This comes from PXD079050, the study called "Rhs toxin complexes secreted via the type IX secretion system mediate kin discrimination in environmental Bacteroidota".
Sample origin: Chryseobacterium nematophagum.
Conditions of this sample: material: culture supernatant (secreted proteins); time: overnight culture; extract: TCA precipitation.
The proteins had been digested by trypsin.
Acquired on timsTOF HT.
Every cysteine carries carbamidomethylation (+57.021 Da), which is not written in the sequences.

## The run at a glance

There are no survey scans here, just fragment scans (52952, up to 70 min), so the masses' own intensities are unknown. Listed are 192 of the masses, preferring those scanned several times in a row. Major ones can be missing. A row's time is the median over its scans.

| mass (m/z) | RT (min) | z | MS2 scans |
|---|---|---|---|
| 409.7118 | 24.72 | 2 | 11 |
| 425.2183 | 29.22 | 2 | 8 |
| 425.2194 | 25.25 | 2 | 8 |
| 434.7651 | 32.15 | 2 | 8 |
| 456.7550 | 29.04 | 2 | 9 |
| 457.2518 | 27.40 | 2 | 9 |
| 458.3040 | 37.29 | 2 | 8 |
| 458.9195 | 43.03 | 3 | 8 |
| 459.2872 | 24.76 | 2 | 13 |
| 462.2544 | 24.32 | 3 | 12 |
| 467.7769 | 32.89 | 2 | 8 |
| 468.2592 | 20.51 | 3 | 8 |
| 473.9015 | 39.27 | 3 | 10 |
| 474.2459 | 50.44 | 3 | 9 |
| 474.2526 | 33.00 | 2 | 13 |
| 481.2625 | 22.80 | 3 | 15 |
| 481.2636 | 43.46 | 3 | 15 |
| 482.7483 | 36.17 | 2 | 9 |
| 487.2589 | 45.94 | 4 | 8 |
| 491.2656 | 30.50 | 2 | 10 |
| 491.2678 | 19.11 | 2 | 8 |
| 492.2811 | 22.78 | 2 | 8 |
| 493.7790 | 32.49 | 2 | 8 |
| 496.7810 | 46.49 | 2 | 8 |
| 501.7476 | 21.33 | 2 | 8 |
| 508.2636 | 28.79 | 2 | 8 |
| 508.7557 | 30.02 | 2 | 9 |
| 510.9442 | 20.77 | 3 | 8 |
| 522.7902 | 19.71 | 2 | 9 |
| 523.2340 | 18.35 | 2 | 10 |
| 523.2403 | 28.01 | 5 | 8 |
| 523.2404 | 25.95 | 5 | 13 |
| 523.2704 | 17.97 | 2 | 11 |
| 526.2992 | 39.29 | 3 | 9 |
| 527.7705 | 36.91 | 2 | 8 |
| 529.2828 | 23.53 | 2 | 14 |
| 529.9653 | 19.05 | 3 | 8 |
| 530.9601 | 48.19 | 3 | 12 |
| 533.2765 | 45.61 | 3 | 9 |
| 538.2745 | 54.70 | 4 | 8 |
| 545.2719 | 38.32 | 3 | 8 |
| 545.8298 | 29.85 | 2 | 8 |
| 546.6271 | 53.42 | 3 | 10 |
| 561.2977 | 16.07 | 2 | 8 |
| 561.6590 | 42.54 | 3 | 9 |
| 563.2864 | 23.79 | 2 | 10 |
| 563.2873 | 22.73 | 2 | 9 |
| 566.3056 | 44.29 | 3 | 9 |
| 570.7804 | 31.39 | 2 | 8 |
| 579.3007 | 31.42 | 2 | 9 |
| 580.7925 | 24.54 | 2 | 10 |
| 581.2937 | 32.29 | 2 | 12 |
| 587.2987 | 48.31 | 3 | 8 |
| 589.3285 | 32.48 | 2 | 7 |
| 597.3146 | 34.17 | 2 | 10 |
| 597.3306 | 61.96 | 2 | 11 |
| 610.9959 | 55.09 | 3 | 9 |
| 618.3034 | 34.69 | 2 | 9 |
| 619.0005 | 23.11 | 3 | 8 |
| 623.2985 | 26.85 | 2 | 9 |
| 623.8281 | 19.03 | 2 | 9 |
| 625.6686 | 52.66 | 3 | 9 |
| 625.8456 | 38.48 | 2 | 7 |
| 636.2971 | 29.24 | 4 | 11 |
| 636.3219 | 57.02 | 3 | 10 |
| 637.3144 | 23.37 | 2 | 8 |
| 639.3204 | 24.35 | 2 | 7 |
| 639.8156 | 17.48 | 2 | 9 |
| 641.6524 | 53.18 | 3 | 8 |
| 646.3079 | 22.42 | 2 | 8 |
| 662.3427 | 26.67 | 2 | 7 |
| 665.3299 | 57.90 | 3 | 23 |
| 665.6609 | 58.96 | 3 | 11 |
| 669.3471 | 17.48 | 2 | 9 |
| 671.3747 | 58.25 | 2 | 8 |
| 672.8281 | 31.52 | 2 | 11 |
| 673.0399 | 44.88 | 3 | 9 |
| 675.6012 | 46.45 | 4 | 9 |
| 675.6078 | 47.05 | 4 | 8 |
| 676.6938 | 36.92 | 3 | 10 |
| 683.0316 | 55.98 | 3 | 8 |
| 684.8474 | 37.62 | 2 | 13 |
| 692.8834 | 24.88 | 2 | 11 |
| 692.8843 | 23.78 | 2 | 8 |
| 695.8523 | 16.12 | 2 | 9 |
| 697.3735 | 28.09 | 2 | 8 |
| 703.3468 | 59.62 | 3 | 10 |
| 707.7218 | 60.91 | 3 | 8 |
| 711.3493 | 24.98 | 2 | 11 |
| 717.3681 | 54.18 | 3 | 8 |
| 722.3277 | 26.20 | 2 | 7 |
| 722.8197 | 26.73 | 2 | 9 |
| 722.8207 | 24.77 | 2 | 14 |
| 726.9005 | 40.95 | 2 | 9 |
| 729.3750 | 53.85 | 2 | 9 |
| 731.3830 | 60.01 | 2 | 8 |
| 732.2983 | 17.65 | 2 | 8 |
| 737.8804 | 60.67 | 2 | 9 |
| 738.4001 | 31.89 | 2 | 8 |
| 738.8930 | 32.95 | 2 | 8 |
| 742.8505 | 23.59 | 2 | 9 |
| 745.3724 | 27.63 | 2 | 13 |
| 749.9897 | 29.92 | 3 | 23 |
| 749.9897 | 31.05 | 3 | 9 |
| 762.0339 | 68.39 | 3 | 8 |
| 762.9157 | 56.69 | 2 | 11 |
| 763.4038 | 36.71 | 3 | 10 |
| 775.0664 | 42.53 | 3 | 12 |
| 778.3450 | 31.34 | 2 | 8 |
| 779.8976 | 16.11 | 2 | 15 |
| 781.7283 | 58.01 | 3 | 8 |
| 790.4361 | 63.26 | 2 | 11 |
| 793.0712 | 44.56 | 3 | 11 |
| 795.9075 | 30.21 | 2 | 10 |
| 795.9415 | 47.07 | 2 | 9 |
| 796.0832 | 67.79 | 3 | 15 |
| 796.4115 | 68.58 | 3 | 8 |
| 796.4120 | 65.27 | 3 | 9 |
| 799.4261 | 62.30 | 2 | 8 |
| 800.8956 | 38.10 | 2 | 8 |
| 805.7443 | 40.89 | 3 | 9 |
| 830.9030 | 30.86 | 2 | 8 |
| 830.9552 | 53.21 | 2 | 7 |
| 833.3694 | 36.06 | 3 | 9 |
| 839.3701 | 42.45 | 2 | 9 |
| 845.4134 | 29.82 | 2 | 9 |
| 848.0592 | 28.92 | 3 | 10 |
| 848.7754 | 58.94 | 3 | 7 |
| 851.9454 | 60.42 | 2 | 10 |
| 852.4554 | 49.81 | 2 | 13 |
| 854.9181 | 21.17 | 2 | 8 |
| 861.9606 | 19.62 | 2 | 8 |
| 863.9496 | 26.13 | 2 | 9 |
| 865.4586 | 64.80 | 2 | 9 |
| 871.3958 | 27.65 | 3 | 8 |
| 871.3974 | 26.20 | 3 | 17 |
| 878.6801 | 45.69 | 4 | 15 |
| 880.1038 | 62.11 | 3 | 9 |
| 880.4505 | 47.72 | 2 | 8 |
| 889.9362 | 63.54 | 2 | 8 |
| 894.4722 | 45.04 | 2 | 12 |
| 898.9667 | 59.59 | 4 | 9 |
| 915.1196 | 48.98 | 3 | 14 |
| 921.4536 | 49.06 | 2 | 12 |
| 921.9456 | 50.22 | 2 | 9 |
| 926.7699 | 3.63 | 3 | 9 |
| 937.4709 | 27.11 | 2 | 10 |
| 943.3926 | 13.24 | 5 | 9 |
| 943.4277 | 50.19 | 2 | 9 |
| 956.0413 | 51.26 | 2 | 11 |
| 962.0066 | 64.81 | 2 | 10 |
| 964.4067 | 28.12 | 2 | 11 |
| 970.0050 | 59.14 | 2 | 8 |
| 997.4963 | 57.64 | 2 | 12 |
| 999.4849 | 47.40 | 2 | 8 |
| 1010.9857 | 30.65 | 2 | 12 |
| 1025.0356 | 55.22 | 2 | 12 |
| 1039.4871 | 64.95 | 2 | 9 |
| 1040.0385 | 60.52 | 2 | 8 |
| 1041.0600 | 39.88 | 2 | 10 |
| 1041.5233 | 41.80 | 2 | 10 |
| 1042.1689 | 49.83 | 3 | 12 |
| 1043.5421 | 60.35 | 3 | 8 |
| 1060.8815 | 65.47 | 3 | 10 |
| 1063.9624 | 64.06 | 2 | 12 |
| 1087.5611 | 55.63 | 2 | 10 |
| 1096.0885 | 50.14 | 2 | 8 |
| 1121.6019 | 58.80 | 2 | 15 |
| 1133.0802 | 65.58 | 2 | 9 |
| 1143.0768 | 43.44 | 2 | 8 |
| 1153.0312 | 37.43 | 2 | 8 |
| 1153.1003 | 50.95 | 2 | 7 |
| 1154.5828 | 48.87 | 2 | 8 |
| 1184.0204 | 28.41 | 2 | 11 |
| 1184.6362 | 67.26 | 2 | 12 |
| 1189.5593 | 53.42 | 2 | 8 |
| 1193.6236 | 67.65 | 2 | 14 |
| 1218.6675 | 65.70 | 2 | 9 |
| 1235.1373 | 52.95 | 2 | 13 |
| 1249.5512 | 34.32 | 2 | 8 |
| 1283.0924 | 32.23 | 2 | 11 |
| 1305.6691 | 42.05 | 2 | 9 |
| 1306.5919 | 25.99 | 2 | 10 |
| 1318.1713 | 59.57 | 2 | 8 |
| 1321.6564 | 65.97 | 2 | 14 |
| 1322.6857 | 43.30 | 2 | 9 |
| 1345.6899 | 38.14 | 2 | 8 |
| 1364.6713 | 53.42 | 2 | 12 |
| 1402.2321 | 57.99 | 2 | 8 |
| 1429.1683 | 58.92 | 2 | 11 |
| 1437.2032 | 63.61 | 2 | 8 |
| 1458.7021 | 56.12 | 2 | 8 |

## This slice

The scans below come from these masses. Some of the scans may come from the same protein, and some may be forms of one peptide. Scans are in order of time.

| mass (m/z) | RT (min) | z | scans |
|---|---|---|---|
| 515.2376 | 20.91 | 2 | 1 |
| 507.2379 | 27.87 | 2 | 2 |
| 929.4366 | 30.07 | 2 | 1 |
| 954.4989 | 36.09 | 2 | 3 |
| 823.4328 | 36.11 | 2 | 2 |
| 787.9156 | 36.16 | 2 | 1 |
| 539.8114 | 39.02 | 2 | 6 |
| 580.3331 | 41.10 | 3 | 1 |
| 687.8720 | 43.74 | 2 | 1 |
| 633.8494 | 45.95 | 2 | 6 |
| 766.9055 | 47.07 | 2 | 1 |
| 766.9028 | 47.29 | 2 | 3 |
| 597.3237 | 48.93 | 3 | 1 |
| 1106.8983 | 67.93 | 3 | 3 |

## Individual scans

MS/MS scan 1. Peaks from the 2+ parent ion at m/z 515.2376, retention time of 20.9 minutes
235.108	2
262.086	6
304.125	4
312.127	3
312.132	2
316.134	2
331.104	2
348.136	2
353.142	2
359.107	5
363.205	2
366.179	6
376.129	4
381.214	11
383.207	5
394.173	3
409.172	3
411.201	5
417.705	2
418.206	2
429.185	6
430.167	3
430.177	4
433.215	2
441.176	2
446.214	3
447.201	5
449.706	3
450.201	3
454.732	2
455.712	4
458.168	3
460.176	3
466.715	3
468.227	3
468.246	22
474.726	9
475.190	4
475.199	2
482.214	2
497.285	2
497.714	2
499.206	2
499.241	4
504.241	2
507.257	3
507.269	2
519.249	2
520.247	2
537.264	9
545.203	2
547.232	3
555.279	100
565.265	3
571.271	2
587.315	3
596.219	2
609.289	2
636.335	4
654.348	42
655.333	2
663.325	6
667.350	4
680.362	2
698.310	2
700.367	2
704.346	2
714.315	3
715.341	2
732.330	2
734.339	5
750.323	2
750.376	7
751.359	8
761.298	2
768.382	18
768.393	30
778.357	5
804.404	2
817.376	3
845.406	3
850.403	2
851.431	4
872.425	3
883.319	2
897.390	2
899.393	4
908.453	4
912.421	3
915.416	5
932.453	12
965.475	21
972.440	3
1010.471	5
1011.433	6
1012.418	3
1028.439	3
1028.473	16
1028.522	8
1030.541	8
Candidate peptides:
  GGM[+15.9949]NVSSFSK, probability 0.99
Protein: PorT family protein (D1632_11100, A0A3M7LDX3)
Interpreted peaks: y5 at 555.279, y6 at 654.348, y7 at 768.393, y4 at 468.246, y3 at 381.214, y5-H2O at 537.264, y7-NH3 at 751.359, y7-H2O at 750.376, b3 at 262.086, a5 at 447.201, b4-NH3 at 359.107, y8 at 915.416, b5-CH4SO at 411.201, y9-CH4SO at 908.453, y6-H2O at 636.335, y8-CH4SO at 851.431, b4 at 376.129, y9 at 972.440, b5-NH3 at 458.168, int(SSFS) at 409.172, y8-NH3++ at 449.706, y3-H2O at 363.205, a4 at 348.136, b5 at 475.199, b8-CH4SO at 732.330, int(SF) at 235.108, b6-NH3 at 545.203, b4-CH4SO at 312.132

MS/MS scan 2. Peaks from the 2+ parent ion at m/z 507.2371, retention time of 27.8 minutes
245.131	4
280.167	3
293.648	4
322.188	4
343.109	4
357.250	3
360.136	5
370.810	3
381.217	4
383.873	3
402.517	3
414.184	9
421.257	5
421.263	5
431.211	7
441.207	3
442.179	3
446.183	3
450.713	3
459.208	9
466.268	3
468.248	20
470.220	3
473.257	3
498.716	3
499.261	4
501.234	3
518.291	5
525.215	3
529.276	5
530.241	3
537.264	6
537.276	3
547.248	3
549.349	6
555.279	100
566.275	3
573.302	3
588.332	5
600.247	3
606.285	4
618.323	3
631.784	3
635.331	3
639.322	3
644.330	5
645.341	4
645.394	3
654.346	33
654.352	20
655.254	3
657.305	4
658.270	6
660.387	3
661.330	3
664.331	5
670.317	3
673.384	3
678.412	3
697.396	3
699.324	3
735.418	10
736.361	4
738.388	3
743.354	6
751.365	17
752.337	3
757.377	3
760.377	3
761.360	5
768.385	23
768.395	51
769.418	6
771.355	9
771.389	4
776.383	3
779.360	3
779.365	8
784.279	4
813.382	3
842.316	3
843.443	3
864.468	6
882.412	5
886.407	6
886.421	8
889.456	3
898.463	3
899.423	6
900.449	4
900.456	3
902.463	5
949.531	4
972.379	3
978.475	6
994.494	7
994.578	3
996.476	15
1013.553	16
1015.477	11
Relative to scan 1, this peptide measures about 16.00 Da lighter. Recurring here: that scan's y3, y4, y5, y6 and y7. Moved by the same mass: that scan's b4 to 360.136, b5 to 459.208, y8 to 899.423.
Candidate peptides:
  GGMNVSSFSK, probability 0.90
Protein: PorT family protein (D1632_11100, A0A3M7LDX3)
Interpreted peaks: y5 at 555.279, y6 at 654.346, y7 at 768.385, y4 at 468.248, y7-NH3 at 751.365, b5 at 459.208, a5 at 431.211, y5-H2O at 537.264, y8 at 899.423, b4 at 360.136, y8-NH3 at 882.412, b4-NH3 at 343.109, y3 at 381.217, y8-H2O++ at 441.207, y9-NH3++ at 470.220, b5-NH3 at 442.179

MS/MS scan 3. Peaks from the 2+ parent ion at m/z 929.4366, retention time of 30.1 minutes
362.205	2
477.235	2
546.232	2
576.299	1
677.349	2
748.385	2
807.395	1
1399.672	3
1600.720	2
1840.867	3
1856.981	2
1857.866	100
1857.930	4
Candidate peptides:
  GGMNVSSFSKDATVDSQK, probability 0.90
Protein: PorT family protein (D1632_11100, A0A3M7LDX3)
Interpreted peaks: parent at 1857.866, y13 at 1399.672, y3 at 362.205, b6 at 546.232, y4 at 477.235, y7 at 748.385, y6 at 677.349, y5 at 576.299

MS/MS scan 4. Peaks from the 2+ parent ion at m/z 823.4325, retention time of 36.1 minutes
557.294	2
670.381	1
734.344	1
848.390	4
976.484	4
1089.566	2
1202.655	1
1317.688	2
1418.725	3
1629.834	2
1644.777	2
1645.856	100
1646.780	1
Candidate peptides:
  AGVTDIIKNNSGDSVR, probability 0.90
Protein: PorT family protein (D1632_11100, A0A3M7LDX3)
Interpreted peaks: parent at 1645.856, y8 at 848.390, y9 at 976.484, y13 at 1418.725, y10 at 1089.566, b6 at 557.294, y12 at 1317.688, y11 at 1202.655, b7 at 670.381, y7 at 734.344

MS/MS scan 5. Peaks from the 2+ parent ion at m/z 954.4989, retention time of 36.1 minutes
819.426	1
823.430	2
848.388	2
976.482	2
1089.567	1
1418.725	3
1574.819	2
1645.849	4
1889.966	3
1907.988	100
Relative to scan 4, the neutral mass is about 262.13 Da heavier. The peaks in common include that scan's y8, y9, y10 and y13. Shifted by that mass: that scan's b6 to 819.426 (b8 here).
Candidate peptides:
  YVAGVTDIIKNNSGDSVR, probability 0.90
Protein: PorT family protein (D1632_11100, A0A3M7LDX3)
Interpreted peaks: parent at 1907.988, y16 at 1645.849, y13 at 1418.725, y16++ at 823.430, y9 at 976.482, y8 at 848.388, y15 at 1574.819, y10 at 1089.567, b8 at 819.426

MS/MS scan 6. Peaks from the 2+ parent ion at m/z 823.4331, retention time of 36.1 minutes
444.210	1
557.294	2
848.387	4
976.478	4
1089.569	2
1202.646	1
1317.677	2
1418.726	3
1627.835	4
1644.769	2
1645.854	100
The same precursor as scan 4 and at about the same time. Shared peaks include scan 4's b6, y8, y9, y10, y11, y12 and y13.
Candidate peptides:
  AGVTDIIKNNSGDSVR, probability 0.90
Protein: PorT family protein (D1632_11100, A0A3M7LDX3)
Interpreted peaks: parent at 1645.854, y9 at 976.478, y8 at 848.387, y13 at 1418.726, y10 at 1089.569, y12 at 1317.677, b6 at 557.294, b5 at 444.210, y11 at 1202.646

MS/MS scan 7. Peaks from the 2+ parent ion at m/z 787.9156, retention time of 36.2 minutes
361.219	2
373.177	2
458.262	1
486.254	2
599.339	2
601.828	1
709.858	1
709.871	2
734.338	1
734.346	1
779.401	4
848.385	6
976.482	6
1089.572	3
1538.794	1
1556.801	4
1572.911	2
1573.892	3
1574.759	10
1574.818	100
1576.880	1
Compared with scan 4, this peptide measures about 71.03 Da lighter. Recurring here: scan 4's y7, y8, y9 and y10. Moved by the same mass: scan 4's b6 to 486.254 (b5 here), b7 to 599.339 (b6 here).
Candidate peptides:
  GVTDIIKNNSGDSVR, probability 0.99
Protein: PorT family protein (D1632_11100, A0A3M7LDX3)
Interpreted peaks: parent at 1574.818, y8 at 848.385, y9 at 976.482, parent-NH3++ at 779.401, y10 at 1089.572, y13++ at 709.871, b5 at 486.254, b4 at 373.177, b6 at 599.339, y3 at 361.219, y11++ at 601.828, a5 at 458.262, y7 at 734.346

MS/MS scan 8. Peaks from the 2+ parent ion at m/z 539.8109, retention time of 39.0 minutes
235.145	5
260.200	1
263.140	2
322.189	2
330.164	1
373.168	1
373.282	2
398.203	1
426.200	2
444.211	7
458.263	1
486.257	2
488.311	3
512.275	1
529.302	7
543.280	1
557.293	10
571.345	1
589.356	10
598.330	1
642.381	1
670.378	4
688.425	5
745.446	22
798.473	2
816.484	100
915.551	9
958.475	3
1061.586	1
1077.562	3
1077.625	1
Compared with scan 5, this peptide measures about 829.38 Da lighter. Shifted by that mass: that scan's y13 to 589.356 (y5 here), y15 to 745.446 (y7 here), y16 to 816.484 (y8 here).
Candidate peptides:
  YVAGVTDIIK, probability 0.99
Protein: PorT family protein (D1632_11100, A0A3M7LDX3)
Interpreted peaks: y8 at 816.484, y7 at 745.446, y5 at 589.356, y9 at 915.551, a2 at 235.145, y6 at 688.425, y4 at 488.311, b2 at 263.140, y3 at 373.282, y8-H2O at 798.473, int(TDI) at 330.164, y2 at 260.200, y5-H2O at 571.345

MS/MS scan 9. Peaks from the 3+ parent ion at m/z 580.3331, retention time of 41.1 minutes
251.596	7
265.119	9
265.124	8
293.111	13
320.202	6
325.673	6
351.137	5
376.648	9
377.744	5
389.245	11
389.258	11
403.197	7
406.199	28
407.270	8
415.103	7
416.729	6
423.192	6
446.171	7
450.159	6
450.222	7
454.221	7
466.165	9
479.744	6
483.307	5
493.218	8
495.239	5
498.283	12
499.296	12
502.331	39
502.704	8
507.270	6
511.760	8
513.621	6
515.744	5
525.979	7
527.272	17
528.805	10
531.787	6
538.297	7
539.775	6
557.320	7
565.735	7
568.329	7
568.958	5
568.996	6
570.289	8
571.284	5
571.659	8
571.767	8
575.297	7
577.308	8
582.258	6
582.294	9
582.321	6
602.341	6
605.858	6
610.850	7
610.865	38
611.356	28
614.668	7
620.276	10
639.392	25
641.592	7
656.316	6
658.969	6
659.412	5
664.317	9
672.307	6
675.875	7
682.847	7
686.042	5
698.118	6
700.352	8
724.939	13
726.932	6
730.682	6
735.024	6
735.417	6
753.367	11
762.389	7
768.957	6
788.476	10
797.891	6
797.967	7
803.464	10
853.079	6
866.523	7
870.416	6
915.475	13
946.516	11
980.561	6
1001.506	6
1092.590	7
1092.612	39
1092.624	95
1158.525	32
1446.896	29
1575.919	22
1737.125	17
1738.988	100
Candidate peptides:
  YELIKPENLHLITR, probability 0.99
Protein: Pyrroline-5-carboxylate reductase (proC, A0A3M7TKY9)
Interpreted peaks: parent at 1738.988, y4 at 502.331, y9 at 1092.612, y10++ at 610.865, y12 at 1446.896, b3 at 406.199, y5 at 639.392, y13 at 1575.919, b2 at 293.111, y8++ at 498.283, y3 at 389.245, y13++ at 788.476, a2 at 265.119, y13+++ at 525.979, y9-NH3++ at 538.297, y7 at 866.523, b11++ at 675.875, y5++ at 320.202, y10-NH3++ at 602.341

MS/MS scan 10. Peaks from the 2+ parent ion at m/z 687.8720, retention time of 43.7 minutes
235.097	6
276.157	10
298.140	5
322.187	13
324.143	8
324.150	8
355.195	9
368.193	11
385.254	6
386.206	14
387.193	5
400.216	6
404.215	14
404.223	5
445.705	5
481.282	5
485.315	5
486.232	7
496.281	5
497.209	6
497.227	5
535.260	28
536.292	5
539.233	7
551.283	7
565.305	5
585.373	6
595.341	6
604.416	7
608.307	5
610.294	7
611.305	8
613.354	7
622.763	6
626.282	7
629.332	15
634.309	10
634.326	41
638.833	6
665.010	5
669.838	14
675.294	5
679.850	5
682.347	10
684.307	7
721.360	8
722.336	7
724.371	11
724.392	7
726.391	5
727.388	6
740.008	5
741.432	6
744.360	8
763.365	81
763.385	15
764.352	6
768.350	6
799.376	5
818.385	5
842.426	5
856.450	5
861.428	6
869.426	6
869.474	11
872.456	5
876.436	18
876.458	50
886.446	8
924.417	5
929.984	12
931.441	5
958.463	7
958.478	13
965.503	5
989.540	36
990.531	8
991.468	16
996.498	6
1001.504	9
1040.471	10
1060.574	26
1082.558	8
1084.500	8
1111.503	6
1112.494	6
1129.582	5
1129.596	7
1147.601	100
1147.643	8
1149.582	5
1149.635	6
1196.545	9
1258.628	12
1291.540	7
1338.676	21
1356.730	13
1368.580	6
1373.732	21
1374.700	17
Candidate peptides:
  VQSALLEVMQEK, probability 0.99
Protein: MoxR family ATPase (D1632_07635, A0A3M7L9R4)
Interpreted peaks: y10 at 1147.601, y6 at 763.365, y7 at 876.458, y5 at 634.326, y8 at 989.540, y4 at 535.260, y9 at 1060.574, y11-H2O++ at 629.332, y3 at 404.215, b4 at 386.206, y11-NH3 at 1258.628, b4-H2O at 368.193, y2 at 276.157, b10-NH3 at 1082.558, b7-NH3 at 724.392, y10-H2O at 1129.596, b7 at 741.432, b6-NH3 at 595.341, y3-NH3 at 387.193, b5-H2O at 481.282, b3-NH3 at 298.140, y10-H2O++ at 565.305

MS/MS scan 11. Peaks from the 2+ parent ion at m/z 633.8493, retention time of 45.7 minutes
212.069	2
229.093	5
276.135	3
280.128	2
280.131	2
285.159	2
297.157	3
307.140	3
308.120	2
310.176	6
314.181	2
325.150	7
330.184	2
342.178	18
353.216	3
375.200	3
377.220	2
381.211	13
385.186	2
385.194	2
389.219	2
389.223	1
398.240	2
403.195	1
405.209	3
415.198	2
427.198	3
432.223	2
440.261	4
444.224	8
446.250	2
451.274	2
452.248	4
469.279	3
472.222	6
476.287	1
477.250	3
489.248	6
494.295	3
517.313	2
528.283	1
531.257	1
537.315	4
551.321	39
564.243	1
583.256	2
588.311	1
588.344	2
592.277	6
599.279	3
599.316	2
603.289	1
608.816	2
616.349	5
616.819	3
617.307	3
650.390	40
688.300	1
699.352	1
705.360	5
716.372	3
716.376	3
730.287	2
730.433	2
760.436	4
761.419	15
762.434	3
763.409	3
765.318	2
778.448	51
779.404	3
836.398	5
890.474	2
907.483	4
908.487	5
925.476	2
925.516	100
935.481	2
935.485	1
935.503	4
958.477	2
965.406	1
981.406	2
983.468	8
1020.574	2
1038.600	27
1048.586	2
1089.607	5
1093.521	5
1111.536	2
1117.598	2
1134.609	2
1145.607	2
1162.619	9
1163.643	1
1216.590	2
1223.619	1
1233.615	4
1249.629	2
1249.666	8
Candidate peptides:
  NNLFQVGLAYK, probability 0.99
Protein: PorT family protein (D1632_11100, A0A3M7LDX3)
Interpreted peaks: y8 at 925.516, y7 at 778.448, y6 at 650.390, y5 at 551.321, y9 at 1038.600, b3 at 342.178, y7-NH3 at 761.419, y3 at 381.211, b3-NH3 at 325.150, y2 at 310.176, b4 at 489.248, b4-NH3 at 472.222, b2 at 229.093, y8-NH3 at 908.487, int(NLF) at 375.200, b6 at 716.372, int(FQ) at 276.135, y4 at 494.295, b5 at 617.307, int(QVGL) at 398.240, a3 at 314.181, int(LFQ) at 389.219, b2-NH3 at 212.069, y4-H2O at 476.287, b6-NH3 at 699.352
Further peaks fit a co-eluting peptide: GVQFMLDAVCK, charge 2, m/z 634.31; its peaks: b4 at 432.223, y4 at 477.250, y5 at 592.277, y6 at 705.360, y7 at 836.398, y8 at 983.468, y9 at 1111.536

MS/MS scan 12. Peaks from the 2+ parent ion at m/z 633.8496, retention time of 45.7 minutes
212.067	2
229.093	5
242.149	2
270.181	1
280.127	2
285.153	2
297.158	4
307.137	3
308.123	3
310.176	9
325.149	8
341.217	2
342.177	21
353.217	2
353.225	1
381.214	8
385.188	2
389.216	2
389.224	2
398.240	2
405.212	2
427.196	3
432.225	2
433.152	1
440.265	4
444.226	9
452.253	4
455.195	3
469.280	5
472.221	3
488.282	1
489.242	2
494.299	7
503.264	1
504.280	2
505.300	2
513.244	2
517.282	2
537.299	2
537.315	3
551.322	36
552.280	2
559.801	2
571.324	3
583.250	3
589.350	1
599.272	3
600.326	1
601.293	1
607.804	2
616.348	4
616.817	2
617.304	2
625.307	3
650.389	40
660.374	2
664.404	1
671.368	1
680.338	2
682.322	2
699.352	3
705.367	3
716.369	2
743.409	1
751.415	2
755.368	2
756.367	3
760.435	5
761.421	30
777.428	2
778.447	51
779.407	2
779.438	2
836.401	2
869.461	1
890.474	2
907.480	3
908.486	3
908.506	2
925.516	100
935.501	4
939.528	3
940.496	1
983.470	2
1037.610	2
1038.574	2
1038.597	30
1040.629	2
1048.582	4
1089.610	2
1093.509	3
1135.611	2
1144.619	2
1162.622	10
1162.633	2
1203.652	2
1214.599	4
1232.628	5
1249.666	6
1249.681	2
The same precursor as scan 11 and at about the same time. Shared peaks include scan 11's y2, y3, y4, y5, y6, y7, y8 and y9.
Candidate peptides:
  NNLFQVGLAYK, probability 0.99
Protein: PorT family protein (D1632_11100, A0A3M7LDX3)
Interpreted peaks: y8 at 925.516, y7 at 778.447, y6 at 650.389, y5 at 551.322, y7-NH3 at 761.421, y9 at 1038.597, b3 at 342.177, y2 at 310.176, b3-NH3 at 325.149, y3 at 381.214, y4 at 494.299, b2 at 229.093, b4-NH3 at 472.221, y8-NH3 at 908.486, b6-NH3 at 699.352, b7-NH3 at 756.367, b5 at 617.304, b2-NH3 at 212.067, int(VGLA) at 341.217, b6 at 716.369, int(LFQ) at 389.216, y10-NH3 at 1135.611, int(GLA) at 242.149, int(GLAY) at 405.212, b4 at 489.242, int(QVGL) at 398.240, int(FQVG) at 432.225, b9-NH3 at 940.496, b8-NH3 at 869.461, int(NLFQ) at 503.264, int(VGL) at 270.181

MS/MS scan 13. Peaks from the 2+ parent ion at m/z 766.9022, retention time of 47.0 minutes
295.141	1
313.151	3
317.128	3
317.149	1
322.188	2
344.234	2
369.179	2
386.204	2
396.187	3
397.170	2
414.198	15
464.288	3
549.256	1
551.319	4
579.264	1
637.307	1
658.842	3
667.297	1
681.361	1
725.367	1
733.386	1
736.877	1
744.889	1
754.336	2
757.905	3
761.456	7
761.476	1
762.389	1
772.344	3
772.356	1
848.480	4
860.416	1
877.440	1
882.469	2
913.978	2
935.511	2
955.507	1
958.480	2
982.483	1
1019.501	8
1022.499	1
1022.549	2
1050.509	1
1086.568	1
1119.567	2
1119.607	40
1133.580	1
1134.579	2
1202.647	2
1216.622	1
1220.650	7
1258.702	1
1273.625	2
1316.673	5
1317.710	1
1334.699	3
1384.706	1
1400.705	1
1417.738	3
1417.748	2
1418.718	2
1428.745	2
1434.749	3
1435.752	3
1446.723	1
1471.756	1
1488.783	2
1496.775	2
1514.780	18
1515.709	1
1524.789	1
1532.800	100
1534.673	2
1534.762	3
Candidate peptides:
  PTNTPSSSPISFGIK, probability 0.99
Protein: PorT family protein (D1632_11100, A0A3M7LDX3)
Interpreted peaks: parent at 1532.800, y11 at 1119.607, b4 at 414.198, y7 at 761.456, y12 at 1220.650, y13-H2O at 1316.673, y5 at 551.319, y8 at 848.480, y13 at 1334.699, parent-H2O++ at 757.905, y14 at 1435.752, y14-H2O at 1417.738, b3 at 313.151, y13-H2O++ at 658.842, b4-H2O at 396.187, y4 at 464.288, b8 at 772.344, y12-H2O at 1202.647, b4-NH3 at 397.170, y10 at 1022.549, a4 at 386.204, b8-H2O at 754.336, y9 at 935.511, y14-NH3 at 1418.718, b13 at 1273.625, b3-H2O at 295.141, b10 at 982.483, b7-H2O at 667.297

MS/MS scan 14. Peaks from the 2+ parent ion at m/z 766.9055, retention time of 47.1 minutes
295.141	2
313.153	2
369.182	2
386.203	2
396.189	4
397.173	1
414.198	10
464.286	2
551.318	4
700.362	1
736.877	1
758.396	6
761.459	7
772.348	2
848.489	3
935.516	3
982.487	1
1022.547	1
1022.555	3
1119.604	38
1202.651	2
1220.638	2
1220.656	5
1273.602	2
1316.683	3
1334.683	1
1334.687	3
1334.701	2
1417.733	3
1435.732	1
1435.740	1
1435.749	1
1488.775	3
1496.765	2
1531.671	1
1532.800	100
Same precursor as scan 13 and at about the same time. The peaks in common include scan 13's y7, y8, y9, y10, y11, y12, y13 and y14.
Candidate peptides:
  PTNTPSSSPISFGIK, probability 0.99
Protein: PorT family protein (D1632_11100, A0A3M7LDX3)
Interpreted peaks: parent at 1532.800, y11 at 1119.604, b4 at 414.198, y7 at 761.459, parent-NH3++ at 758.396, y12 at 1220.656, y5 at 551.318, b4-H2O at 396.189, y10 at 1022.555, y13-H2O at 1316.683, y8 at 848.489, y14-H2O at 1417.733, y9 at 935.516, a4 at 386.203, b13 at 1273.602, b8 at 772.348, b3 at 313.153, b3-H2O at 295.141, y13 at 1334.701, y4 at 464.286, y12-H2O at 1202.651, b4-NH3 at 397.173, b10 at 982.487, y14 at 1435.740

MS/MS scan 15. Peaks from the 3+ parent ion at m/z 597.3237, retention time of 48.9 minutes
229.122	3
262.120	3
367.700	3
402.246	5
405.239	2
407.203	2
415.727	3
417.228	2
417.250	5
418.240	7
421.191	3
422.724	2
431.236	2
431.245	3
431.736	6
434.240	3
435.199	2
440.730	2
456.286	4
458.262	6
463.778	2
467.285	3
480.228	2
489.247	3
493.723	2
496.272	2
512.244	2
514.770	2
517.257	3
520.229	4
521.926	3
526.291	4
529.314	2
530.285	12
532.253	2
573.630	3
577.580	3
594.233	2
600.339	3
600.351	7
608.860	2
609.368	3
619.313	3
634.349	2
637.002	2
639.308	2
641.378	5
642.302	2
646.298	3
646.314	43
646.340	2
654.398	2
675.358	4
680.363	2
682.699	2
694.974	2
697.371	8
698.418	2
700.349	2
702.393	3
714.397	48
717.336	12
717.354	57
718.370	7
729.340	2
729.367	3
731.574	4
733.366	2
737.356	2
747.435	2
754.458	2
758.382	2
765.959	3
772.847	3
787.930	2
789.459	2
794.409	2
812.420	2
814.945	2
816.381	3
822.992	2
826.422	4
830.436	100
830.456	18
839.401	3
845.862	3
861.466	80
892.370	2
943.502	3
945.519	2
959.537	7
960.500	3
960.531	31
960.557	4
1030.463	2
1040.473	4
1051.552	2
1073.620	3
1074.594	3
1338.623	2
Candidate peptides:
  KGPVFANFVLADEINR, probability 0.99
Protein: MoxR family ATPase (D1632_07635, A0A3M7L9R4)
Interpreted peaks: y7 at 830.436, b8 at 861.466, y6 at 717.354, b7 at 714.397, y5 at 646.314, b9 at 960.531, y9-NH3++ at 530.285, b7-NH3 at 697.371, b6 at 600.351, y3 at 402.246, b9-NH3 at 943.502, b10 at 1073.620, y7++ at 415.727, int(NF) at 262.120, b8-NH3++ at 422.724, b5 at 529.314, y7-H2O at 812.420, int(FANF) at 480.228, y7-NH3++ at 407.203, b8++ at 431.236, y14-NH3++ at 794.409

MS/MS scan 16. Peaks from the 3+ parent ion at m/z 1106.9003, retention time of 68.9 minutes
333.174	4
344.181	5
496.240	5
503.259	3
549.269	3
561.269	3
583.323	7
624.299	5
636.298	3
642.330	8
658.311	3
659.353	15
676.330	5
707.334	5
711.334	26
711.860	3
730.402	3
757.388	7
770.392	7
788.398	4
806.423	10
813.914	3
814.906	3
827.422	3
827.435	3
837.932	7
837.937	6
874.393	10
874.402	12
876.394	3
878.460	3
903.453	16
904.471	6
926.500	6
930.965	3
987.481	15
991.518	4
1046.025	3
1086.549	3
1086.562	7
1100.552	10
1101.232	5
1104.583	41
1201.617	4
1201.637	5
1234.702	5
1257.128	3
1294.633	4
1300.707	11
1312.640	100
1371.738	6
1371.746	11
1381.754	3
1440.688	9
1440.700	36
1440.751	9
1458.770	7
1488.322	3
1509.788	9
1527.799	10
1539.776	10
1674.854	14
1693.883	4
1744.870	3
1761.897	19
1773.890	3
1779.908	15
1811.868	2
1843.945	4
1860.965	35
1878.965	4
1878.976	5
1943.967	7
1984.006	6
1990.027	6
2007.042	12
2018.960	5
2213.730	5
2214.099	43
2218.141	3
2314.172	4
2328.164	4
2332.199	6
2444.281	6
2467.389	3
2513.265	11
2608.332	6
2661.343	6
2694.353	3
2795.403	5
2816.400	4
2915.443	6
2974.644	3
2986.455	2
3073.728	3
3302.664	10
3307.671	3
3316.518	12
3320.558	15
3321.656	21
Candidate peptides:
  IGFNAGVFANIPVASSFSVQPEVLYSQYGEK, probability 0.99
Protein: PorT family protein (D1632_11100, A0A3M7LDX3)
Interpreted peaks: y11 at 1312.640, b11 at 1104.583, y12 at 1440.700, b19-H2O at 1860.965, y6 at 711.334, b18-H2O at 1761.897, y8 at 987.481, b7 at 659.353, b18 at 1779.908, b17-H2O at 1674.854, b20 at 2007.042, b13 at 1300.707, b14 at 1371.746, y23 at 2513.265, b8 at 806.423, b16-H2O at 1527.799, y13 at 1539.776, y7 at 874.393, b15-H2O at 1440.751, b7-NH3 at 642.330, b11-H2O at 1086.562, b15 at 1458.770, y13++ at 770.392, b23 at 2332.199, b20-NH3 at 1990.027, b25 at 2608.332, y5 at 624.299, b12 at 1201.637, y4 at 496.240, b19 at 1878.976, y18 at 2018.960, parent-NH3+++ at 1101.232, b23-H2O at 2314.172, y3 at 333.174, b10 at 991.518, y11-H2O at 1294.633, y21 at 2328.164, b8-H2O at 788.398, y26 at 2816.400, y9 at 1086.549, y12-H2O++ at 711.860, y15 at 1773.890, y14++ at 813.914, y16++ at 930.965, b5 at 503.259, y23++ at 1257.128, b28 at 2986.455

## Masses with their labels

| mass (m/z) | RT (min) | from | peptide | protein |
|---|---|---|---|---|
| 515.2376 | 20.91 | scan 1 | GGM[+15.9949]NVSSFSK | PorT family protein (A0A3M7LDX3) |
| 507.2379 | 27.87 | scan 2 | GGMNVSSFSK | PorT family protein (A0A3M7LDX3) |
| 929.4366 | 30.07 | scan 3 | GGMNVSSFSKDATVDSQK | PorT family protein (A0A3M7LDX3) |
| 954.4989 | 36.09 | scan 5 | YVAGVTDIIKNNSGDSVR | PorT family protein (A0A3M7LDX3) |
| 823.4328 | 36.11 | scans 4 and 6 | AGVTDIIKNNSGDSVR | PorT family protein (A0A3M7LDX3) |
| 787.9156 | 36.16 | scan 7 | GVTDIIKNNSGDSVR | PorT family protein (A0A3M7LDX3) |
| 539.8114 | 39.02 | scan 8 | YVAGVTDIIK | PorT family protein (A0A3M7LDX3) |
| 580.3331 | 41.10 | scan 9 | YELIKPENLHLITR | proC |
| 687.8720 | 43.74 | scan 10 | VQSALLEVMQEK | MoxR family ATPase (A0A3M7L9R4) |
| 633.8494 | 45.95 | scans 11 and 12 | NNLFQVGLAYK | PorT family protein (A0A3M7LDX3) |
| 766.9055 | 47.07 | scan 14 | PTNTPSSSPISFGIK | PorT family protein (A0A3M7LDX3) |
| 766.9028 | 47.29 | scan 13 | PTNTPSSSPISFGIK | PorT family protein (A0A3M7LDX3) |
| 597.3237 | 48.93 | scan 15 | KGPVFANFVLADEINR | MoxR family ATPase (A0A3M7L9R4) |
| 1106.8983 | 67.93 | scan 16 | IGFNAGVFANIPVASSFSVQPEVLYSQYGEK | PorT family protein (A0A3M7LDX3) |

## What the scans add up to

- Scans 1, 2, 3, 4, 5, 6, 7, 8, 11, 12, 13, 14 and 16: 9 peptides of PorT family protein (D1632_11100, A0A3M7LDX3). These scans cover residues 22-54, 57-87 and 181-209 of its 210 residues.
- Scans 10 and 15: 2 peptides of MoxR family ATPase (D1632_07635, A0A3M7L9R4). These scans cover residues 111-126 and 131-142 of its 334 residues.